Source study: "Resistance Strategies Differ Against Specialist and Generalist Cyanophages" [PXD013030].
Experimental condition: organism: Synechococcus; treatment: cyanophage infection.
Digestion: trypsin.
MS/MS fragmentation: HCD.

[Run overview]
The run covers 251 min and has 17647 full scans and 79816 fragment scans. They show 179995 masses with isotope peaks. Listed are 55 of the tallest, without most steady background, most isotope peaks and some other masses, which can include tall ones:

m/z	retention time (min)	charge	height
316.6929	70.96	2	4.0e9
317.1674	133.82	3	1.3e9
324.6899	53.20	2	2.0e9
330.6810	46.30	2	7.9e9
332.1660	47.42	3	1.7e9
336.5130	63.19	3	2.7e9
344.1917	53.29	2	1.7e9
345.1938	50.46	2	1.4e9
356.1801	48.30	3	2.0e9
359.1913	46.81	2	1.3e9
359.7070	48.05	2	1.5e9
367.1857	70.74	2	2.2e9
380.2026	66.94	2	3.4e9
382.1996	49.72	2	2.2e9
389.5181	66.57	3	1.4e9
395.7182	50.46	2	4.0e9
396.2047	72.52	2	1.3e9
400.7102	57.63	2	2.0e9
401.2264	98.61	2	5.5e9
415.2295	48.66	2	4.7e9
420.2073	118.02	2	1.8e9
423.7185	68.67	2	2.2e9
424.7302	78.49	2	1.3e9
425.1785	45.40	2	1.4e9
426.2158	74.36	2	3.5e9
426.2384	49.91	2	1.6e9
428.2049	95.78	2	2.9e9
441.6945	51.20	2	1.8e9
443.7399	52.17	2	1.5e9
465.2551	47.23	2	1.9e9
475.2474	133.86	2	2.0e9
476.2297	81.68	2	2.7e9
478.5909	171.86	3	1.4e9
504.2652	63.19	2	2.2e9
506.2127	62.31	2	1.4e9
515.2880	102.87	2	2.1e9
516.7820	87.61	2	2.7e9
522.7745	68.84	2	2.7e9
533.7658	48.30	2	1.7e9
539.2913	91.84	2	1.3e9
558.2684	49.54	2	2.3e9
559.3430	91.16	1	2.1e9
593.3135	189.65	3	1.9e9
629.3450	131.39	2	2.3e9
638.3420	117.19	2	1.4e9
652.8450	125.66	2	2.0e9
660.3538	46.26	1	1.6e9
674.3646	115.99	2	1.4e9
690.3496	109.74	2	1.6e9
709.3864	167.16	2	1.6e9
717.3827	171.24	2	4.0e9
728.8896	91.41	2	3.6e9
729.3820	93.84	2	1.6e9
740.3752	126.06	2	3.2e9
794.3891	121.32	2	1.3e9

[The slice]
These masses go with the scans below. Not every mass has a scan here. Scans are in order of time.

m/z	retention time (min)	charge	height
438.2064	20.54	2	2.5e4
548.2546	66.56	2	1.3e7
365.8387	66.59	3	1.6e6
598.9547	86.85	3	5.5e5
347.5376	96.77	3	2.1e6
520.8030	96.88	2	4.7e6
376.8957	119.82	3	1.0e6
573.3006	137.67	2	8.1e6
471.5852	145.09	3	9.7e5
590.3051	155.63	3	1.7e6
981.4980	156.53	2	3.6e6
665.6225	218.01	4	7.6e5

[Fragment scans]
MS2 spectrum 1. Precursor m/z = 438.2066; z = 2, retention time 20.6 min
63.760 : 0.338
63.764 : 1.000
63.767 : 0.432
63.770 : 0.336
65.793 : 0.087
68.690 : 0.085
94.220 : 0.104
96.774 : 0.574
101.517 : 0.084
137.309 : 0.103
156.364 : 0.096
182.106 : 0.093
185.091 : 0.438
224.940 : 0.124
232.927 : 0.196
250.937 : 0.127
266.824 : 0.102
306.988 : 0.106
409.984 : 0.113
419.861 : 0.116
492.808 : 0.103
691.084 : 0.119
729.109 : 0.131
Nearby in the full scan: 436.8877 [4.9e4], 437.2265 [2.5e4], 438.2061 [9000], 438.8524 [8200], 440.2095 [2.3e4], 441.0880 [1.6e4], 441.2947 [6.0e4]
Peak identities: no ion series assigned
ID: not identified

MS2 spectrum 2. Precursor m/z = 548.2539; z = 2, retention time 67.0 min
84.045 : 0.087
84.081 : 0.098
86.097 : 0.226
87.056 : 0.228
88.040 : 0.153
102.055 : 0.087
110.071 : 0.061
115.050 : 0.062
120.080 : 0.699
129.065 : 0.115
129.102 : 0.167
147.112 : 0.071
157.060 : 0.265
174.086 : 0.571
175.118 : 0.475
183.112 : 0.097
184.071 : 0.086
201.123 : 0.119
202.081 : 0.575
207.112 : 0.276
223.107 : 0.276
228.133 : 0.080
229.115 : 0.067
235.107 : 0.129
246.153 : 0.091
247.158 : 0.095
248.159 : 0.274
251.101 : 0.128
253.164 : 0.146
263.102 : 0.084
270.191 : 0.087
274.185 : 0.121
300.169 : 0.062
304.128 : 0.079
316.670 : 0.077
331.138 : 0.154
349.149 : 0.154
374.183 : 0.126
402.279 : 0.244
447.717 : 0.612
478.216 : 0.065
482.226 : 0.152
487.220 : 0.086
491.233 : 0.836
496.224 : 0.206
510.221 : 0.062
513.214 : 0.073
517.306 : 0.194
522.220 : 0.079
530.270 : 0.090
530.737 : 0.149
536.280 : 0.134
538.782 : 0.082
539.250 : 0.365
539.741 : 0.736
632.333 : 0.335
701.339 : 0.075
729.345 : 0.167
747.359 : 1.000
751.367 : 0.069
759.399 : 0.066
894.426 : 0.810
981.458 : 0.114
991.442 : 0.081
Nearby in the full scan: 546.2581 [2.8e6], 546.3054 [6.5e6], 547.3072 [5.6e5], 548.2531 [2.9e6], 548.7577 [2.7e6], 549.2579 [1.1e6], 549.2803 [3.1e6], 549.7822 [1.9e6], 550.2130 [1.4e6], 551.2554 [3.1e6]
Peak identities: 175.118 -> y1+ +R, 274.185 -> y2+ +V, 402.279 -> y3+ +K, 517.306 -> y4+ +D, 632.333 -> y5+ +D, 316.670 -> y5++, 747.359 -> y6+ +D, 374.183 -> y6++, 894.426 -> y7+ +F, 447.717 -> y7++, 981.458 -> y8+ +S, 491.233 -> y8++, 202.081 -> b2+ +NS, 349.149 -> b3+ +F, 729.345 -> y6-H2O+, 482.226 -> y8-H2O++, 184.071 -> b2-H2O+, 331.138 -> b3-H2O+, 87.056 -> a1+, 174.086 -> a2+, 539.250 -> precursor-H2O++, 539.741 -> precursor-NH3++, 207.112 -> int(SF-CO), 235.107 -> int(SF), 263.102 -> int(FD), 84.081 -> imm. K-NH3, 88.040 -> imm. D, 120.080 -> imm. F
ID: NSFDDDKVR
Conf.: very high, 99%

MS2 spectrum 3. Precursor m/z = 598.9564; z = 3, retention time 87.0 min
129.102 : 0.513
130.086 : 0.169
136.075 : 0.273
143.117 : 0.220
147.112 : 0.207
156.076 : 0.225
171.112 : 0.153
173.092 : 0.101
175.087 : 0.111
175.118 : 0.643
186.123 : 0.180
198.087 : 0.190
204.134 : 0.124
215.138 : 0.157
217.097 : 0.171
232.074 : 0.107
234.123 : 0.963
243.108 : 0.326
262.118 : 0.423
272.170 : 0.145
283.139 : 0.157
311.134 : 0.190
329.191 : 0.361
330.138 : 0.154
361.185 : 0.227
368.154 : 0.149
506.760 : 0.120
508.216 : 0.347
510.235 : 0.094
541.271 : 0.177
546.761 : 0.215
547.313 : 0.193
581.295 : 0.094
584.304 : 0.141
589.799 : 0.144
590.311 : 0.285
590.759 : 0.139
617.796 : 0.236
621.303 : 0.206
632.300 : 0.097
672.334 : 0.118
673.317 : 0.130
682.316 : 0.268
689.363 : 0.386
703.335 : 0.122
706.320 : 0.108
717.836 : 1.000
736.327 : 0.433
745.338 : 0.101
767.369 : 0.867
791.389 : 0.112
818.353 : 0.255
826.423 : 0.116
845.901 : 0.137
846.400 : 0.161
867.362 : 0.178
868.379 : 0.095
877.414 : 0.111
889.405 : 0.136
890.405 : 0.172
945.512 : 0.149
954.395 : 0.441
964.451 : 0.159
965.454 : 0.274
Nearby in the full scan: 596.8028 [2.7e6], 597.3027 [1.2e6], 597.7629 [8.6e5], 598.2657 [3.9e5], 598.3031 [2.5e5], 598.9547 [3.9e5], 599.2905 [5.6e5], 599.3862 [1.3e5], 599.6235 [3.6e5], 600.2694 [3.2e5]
Peak identities: 147.112 -> y1+ +K, 689.363 -> y5+, 945.512 -> y8+ +AGK, 617.796 -> y10++ +C[+57.0215]E, 682.316 -> y11++ +E, 717.836 -> y12++ +A, 767.369 -> y13++ +V, 262.118 -> b2+ +NF, 361.185 -> b3+ +V, 129.102 -> y1-H2O+, 130.086 -> y1-NH3+, 672.334 -> y5-NH3+, 673.317 -> y11-H2O++, 234.123 -> a2+
ID: NFVAEC[+57.0215]EAGKPEMK[+57.0215]K
Conf.: low, 45%
Could also be: NFVAEC[+57.0215]EAGKPEM[+57.0215]KK (very low, 15%); NFVAEC[+57.0215]EAGKPE[+57.0215]MKK (very low, 10%); something unlisted (very low, 30%)

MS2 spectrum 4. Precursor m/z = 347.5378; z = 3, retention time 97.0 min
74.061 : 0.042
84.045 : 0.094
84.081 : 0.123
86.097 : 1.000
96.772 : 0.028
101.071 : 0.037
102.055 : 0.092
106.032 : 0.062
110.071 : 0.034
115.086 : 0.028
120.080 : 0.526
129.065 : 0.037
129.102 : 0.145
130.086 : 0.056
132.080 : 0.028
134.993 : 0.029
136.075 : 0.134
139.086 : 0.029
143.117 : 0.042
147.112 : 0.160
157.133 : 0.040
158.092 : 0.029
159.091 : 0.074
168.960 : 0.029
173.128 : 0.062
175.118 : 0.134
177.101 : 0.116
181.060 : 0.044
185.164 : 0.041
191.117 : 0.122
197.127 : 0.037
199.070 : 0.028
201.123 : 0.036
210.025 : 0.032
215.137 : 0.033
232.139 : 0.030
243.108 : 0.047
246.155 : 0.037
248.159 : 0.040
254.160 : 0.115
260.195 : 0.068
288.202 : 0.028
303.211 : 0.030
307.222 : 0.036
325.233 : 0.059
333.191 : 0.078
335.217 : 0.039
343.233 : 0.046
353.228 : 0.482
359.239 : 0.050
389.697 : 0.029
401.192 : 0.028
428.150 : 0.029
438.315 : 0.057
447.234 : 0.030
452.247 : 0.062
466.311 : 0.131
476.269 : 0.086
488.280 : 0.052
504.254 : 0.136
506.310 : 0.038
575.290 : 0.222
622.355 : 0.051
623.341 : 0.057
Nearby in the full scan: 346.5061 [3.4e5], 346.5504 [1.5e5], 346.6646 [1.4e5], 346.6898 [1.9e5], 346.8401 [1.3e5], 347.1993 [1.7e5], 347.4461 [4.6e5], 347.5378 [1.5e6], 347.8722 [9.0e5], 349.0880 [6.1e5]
Peak identities: 147.112 -> y1+ +K, 74.061 -> y1++, 333.191 -> y2+ +W, 447.234 -> y3+ +N, 504.254 -> y4+ +G, 575.290 -> y5+ +A, 254.160 -> b2+ +RP, 353.228 -> b3+ +V, 466.311 -> b4+ +I, 129.102 -> y1-H2O+, 130.086 -> y1-NH3+, 335.217 -> b3-H2O+, 325.233 -> a3+, 438.315 -> a4+, 101.071 -> int(AG-CO), 129.065 -> int(AG), 197.127 -> int(PV), 243.108 -> int(AGN), 84.081 -> imm. K-NH3, 86.097 -> imm. L/I, 159.091 -> imm. W
ID: RPVIAGNWK
Conf.: very high, 99%

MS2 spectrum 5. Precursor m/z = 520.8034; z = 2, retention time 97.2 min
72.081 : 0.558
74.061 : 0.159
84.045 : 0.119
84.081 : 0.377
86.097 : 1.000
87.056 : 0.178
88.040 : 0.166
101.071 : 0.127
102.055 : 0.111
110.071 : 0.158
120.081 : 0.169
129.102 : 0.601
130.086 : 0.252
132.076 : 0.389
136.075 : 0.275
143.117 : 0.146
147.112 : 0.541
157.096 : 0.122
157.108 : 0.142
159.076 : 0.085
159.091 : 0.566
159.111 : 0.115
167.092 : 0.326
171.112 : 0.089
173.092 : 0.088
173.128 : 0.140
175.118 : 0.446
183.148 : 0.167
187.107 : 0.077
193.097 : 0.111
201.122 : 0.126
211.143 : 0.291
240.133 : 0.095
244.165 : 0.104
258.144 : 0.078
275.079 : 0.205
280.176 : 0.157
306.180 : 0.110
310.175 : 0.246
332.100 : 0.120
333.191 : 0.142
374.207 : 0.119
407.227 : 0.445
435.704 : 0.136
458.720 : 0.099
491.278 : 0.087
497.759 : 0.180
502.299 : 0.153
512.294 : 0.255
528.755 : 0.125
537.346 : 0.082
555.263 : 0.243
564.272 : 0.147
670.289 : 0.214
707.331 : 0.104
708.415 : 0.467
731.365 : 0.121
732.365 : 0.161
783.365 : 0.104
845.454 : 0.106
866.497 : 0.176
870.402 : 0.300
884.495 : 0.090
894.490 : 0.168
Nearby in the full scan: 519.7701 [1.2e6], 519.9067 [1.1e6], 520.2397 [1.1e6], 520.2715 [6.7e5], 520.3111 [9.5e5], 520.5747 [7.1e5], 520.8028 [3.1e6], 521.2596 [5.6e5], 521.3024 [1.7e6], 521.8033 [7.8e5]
Peak identities: 147.112 -> y1+ +K, 333.191 -> y2+ +W, 884.495 -> y8+, 537.346 -> b5+, 708.415 -> b7+ +GN, 894.490 -> b8+ +W, 129.102 -> y1-H2O+, 130.086 -> y1-NH3+, 866.497 -> a8+, 512.294 -> precursor-NH3++, 72.081 -> imm. V, 84.081 -> imm. K-NH3, 86.097 -> imm. L/I, 87.056 -> imm. N, 159.091 -> imm. W
ID: RPVIAGNWK
Conf.: very high, 99%

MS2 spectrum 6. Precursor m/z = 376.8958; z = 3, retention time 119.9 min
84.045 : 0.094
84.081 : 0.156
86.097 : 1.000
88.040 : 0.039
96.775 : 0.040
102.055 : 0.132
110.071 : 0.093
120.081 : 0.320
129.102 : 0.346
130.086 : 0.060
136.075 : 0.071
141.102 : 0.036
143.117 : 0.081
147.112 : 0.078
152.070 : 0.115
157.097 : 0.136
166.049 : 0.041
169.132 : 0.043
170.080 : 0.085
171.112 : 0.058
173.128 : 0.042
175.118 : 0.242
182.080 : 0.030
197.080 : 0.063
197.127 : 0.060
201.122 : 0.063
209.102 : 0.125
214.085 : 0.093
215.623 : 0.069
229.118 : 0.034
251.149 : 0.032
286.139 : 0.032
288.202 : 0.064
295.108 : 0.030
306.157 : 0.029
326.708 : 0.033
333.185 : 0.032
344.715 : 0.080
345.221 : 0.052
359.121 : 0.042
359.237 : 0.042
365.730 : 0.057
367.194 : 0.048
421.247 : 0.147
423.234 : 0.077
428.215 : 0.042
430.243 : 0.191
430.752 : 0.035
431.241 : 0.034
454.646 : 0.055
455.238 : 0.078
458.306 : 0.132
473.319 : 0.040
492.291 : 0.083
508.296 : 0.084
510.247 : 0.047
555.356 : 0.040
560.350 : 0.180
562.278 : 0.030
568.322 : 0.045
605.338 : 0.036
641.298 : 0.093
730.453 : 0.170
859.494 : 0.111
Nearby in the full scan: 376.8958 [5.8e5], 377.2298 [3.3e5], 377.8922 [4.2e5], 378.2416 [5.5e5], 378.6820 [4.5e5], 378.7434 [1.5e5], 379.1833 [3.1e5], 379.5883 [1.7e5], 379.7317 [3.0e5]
Peak identities: 175.118 -> y1+ +R, 288.202 -> y2+ +L, 473.319 -> y3+ +K[+57.0215], 560.350 -> y4+ +S, 730.453 -> y6+ +GI, 365.730 -> y6++, 859.494 -> y7+ +E, 508.296 -> y9++ +GV, 171.112 -> b2+ +LG, 143.117 -> a2+, 286.139 -> int(GVE), 84.045 -> imm. E-H2O, 86.097 -> imm. L/I, 102.055 -> imm. E
ID: LGVEGISK[+57.0215]LR
Conf.: moderate, 75%
Could also be: something unlisted (very low, 25%)

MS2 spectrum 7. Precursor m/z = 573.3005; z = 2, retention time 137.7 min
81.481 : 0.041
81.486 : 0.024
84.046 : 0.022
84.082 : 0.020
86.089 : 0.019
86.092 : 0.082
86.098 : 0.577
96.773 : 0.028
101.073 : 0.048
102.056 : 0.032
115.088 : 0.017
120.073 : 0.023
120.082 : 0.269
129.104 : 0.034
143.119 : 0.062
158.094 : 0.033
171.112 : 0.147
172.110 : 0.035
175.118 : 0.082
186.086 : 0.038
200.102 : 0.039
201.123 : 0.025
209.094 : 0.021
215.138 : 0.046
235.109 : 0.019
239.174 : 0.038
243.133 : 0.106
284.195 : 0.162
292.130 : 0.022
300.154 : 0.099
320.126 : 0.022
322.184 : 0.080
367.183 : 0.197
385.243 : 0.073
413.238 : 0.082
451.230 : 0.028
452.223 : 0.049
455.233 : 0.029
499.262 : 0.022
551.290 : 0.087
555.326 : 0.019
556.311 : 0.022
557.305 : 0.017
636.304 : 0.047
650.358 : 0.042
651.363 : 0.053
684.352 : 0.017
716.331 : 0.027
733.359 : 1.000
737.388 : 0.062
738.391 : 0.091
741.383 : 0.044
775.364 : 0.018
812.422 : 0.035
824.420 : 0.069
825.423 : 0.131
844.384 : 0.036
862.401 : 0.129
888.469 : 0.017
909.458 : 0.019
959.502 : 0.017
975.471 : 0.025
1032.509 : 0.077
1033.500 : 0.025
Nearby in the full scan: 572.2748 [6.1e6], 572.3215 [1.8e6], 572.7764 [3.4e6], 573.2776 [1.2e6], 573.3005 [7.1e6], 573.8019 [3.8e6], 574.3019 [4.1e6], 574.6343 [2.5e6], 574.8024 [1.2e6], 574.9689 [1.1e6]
Peak identities: 175.118 -> y1+ +R, 322.184 -> y2+ +F, 451.230 -> y3+ +E, 636.304 -> y5+ +GQ, 733.359 -> y6+ +P, 367.183 -> y6++, 862.401 -> y7+ +E, 1032.509 -> y9+ +GL, 171.112 -> b2+ +LG, 284.195 -> b3+ +L, 413.238 -> b4+ +E, 158.094 -> y1-NH3+, 716.331 -> y6-NH3+, 844.384 -> y7-H2O+, 143.119 -> a2+, 385.243 -> a4+, 186.086 -> int(GQ), 215.138 -> int(LE-CO), 243.133 -> int(LE), 300.154 -> int(GLE), 86.098 -> imm. L/I, 120.082 -> imm. F
ID: LGLEPGQEFR
Conf.: very high, 99%

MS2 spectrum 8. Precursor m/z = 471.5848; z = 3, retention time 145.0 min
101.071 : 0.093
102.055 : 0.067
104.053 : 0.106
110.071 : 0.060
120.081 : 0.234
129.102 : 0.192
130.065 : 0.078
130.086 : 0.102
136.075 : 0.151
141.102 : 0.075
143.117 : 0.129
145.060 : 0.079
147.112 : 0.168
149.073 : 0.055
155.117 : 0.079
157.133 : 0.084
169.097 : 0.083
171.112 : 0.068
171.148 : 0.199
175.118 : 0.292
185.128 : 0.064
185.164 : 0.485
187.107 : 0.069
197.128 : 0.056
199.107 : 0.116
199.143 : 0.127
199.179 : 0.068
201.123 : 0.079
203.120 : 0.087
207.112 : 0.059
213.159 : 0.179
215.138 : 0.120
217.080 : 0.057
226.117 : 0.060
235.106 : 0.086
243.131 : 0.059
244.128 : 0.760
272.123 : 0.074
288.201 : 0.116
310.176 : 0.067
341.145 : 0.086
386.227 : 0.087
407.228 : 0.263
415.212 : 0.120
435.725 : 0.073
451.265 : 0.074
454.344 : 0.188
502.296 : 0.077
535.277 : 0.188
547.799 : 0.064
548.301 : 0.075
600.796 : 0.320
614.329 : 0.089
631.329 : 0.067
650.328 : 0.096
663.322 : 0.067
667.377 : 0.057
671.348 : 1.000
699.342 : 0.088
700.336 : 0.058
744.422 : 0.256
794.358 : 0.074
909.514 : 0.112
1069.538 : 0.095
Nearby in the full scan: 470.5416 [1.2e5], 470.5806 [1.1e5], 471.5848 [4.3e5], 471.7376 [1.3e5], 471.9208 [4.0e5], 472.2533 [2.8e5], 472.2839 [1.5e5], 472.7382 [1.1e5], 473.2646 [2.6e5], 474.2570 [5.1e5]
Peak identities: 147.112 -> y1+ +K, 310.176 -> y2+ +Y, 407.228 -> y3+ +P, 667.377 -> y5+ +FL, 909.514 -> y7+ +GK[+57.0215], 1069.538 -> y8+ +C[+57.0215], 535.277 -> y8++, 600.796 -> y9++ +M, 650.328 -> y10++ +V, 213.159 -> b2+ +IV, 129.102 -> y1-H2O+, 130.086 -> y1-NH3+, 502.296 -> y4-H2O+, 185.164 -> a2+, 104.053 -> imm. M, 120.081 -> imm. F, 136.075 -> imm. Y
ID: IVMC[+57.0215]GK[+57.0215]FLPYK
Conf.: moderate, 75%
Could also be: something unlisted (very low, 25%)

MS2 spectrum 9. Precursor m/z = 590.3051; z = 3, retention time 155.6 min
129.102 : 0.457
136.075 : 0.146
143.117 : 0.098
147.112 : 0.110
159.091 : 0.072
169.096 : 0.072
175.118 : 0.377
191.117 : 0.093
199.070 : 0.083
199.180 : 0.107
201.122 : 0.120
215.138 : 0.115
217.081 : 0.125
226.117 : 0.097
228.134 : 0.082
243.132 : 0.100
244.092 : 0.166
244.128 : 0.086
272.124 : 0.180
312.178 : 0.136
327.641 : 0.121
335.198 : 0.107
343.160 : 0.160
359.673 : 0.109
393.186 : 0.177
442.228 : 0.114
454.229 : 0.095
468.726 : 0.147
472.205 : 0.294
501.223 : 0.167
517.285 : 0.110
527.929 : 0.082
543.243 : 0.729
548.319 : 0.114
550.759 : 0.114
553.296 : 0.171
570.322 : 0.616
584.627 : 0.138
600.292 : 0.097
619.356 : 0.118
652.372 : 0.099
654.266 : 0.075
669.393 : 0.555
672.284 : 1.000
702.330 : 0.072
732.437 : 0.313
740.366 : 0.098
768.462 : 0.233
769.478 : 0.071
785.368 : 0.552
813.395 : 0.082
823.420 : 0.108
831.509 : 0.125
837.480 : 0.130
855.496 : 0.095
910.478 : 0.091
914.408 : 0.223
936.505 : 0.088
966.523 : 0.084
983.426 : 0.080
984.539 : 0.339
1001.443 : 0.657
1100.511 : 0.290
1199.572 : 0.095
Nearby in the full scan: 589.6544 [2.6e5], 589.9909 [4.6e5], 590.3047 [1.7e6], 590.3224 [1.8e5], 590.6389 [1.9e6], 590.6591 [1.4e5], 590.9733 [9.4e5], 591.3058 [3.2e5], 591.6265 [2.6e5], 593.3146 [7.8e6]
Peak identities: 175.118 -> y1+ +R, 312.178 -> y2+ +H, 472.205 -> y3+ +C[+57.0215], 543.243 -> y4+ +A, 272.124 -> y4++, 672.284 -> y5+ +E, 785.368 -> y6+ +L, 393.186 -> y6++, 914.408 -> y7+ +E, 1001.443 -> y8+ +S, 501.223 -> y8++, 1100.511 -> y9+ +V, 550.759 -> y9++, 1199.572 -> y10+ +V, 600.292 -> y10++, 244.128 -> b2+ +KD, 570.322 -> b5+ +LNV, 669.393 -> b6+ +V, 335.198 -> b6++, 768.462 -> b7+ +V, 855.496 -> b8+ +S, 984.539 -> b9+ +E, 654.266 -> y5-H2O+, 327.641 -> y5-H2O++, 983.426 -> y8-H2O+, 226.117 -> b2-H2O+, 454.229 -> b4-NH3+, 553.296 -> b5-NH3+, 837.480 -> b8-H2O+, 966.523 -> b9-H2O+, 584.627 -> precursor-NH3+++, 199.070 -> int(SE-H2O), 215.138 -> int(EL-CO), 217.081 -> int(SE), 228.134 -> int(LN), 243.132 -> int(EL), 343.160 -> int(DLN), 442.228 -> int(DLNV)
ID: KDLNVVVSELEAC[+57.0215]HR
Conf.: very high, 99%

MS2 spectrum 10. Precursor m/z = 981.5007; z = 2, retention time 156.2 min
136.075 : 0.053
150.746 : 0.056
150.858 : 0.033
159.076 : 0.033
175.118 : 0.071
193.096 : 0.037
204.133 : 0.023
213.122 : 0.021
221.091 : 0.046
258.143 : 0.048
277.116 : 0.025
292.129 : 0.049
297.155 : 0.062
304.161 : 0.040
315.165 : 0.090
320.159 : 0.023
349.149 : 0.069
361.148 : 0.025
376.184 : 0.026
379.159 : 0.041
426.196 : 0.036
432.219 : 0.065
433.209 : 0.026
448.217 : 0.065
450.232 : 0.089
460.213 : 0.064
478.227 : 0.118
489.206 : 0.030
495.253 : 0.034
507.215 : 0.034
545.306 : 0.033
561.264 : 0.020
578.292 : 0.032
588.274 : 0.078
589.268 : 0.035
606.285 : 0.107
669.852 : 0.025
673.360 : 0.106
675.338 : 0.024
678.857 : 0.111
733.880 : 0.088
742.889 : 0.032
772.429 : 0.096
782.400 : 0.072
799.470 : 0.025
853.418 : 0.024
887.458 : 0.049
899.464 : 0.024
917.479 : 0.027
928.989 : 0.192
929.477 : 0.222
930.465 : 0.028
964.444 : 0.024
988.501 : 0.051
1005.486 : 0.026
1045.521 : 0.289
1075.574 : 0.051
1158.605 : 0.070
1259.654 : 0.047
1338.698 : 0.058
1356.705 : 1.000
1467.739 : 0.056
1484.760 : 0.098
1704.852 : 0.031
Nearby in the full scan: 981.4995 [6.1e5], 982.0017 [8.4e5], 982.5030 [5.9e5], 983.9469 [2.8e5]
Peak identities: 175.118 -> y1+ +R, 304.161 -> y2+ +E, 432.219 -> y3+ +Q, 545.306 -> y4+ +L, 673.360 -> y6+ +GA, 772.429 -> y7+ +V, 887.458 -> y8+ +D, 988.501 -> y9+ +T, 1045.521 -> y10+ +G, 1158.605 -> y11+ +L, 1259.654 -> y12+ +T, 1356.705 -> y13+ +P, 678.857 -> y13++, 1484.760 -> y14+ +Q, 742.889 -> y14++, 1704.852 -> y16+ +GY, 159.076 -> b2+ +SA, 258.143 -> b3+ +V, 315.165 -> b4+ +G, 478.227 -> b5+ +Y, 606.285 -> b6+ +Q, 1338.698 -> y13-H2O+, 669.852 -> y13-H2O++, 1467.739 -> y14-NH3+, 733.880 -> y14-H2O++, 297.155 -> b4-H2O+, 460.213 -> b5-H2O+, 588.274 -> b6-H2O+, 899.464 -> b9-H2O+, 450.232 -> a5+, 578.292 -> a6+, 193.096 -> int(GY-CO), 221.091 -> int(GY), 292.129 -> int(YQ), 320.159 -> int(VGY), 349.149 -> int(GYQ), 448.217 -> int(VGYQ), 136.075 -> imm. Y
ID: SAVGYQPTLGTDVGALQER
Conf.: very high, 99%

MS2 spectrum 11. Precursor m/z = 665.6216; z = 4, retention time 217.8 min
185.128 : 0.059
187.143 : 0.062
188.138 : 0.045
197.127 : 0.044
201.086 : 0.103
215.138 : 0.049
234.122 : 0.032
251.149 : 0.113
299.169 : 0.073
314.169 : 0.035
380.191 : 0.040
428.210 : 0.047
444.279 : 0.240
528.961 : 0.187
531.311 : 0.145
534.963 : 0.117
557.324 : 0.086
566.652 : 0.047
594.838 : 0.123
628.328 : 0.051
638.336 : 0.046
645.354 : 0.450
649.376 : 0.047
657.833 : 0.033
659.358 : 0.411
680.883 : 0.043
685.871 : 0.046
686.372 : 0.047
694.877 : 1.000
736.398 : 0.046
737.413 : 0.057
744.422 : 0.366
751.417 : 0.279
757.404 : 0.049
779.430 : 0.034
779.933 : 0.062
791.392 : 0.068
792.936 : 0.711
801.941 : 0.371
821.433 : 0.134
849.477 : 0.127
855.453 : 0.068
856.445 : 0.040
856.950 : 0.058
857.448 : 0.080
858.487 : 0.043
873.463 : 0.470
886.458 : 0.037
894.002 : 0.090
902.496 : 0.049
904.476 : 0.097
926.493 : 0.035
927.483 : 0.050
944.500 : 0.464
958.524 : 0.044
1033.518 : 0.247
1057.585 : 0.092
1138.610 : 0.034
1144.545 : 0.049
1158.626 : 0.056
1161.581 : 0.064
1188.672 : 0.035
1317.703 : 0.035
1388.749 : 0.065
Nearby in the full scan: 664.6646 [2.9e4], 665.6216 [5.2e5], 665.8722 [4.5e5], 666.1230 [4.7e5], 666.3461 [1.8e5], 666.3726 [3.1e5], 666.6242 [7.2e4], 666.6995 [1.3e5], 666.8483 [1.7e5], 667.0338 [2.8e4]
Peak identities: 444.279 -> y4+, 531.311 -> y5+ +S, 645.354 -> y6+ +N, 744.422 -> y7+ +V, 873.463 -> y8+ +E, 944.500 -> y9+ +A, 1057.585 -> y10+ +L, 1158.626 -> y11+ +T, 736.398 -> y14++ +EAL, 251.149 -> b2+ +IH, 380.191 -> b3+ +E, 649.376 -> b5+ +LR, 1188.672 -> b10+, 594.838 -> b10++, 1317.703 -> b11+ +E, 659.358 -> b11++, 1388.749 -> b12+ +A, 694.877 -> b12++, 751.417 -> b13++ +L, 801.941 -> b14++ +T, 534.963 -> b14+++, 858.487 -> b15++ +L, 894.002 -> b16++ +A, 958.524 -> b17++ +E, 628.328 -> y6-NH3+, 855.453 -> y8-H2O+, 926.493 -> y9-H2O+, 685.871 -> b12-H2O++, 792.936 -> b14-H2O++, 185.128 -> int(AL), 187.143 -> int(LT-CO), 197.127 -> int(LT-H2O), 201.086 -> int(EA), 215.138 -> int(LT), 314.169 -> int(EAL), 686.372 -> b12-H2O++ M+1
ID: IHELRPLTLDEALTLAEVNSPSLK
Conf.: very high, 99%

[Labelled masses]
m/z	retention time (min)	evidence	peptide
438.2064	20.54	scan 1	unknown
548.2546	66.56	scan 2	NSFDDDKVR
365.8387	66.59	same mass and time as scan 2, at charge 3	NSFDDDKVR
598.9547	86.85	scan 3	NFVAEC[+57.0215]EAGKPEMK[+57.0215]K (only a guess)
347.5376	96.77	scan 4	RPVIAGNWK
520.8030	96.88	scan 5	RPVIAGNWK
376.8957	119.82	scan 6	LGVEGISK[+57.0215]LR (uncertain)
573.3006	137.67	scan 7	LGLEPGQEFR
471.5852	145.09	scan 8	IVMC[+57.0215]GK[+57.0215]FLPYK (uncertain)
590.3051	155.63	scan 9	KDLNVVVSELEAC[+57.0215]HR
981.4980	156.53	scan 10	SAVGYQPTLGTDVGALQER
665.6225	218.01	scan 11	IHELRPLTLDEALTLAEVNSPSLK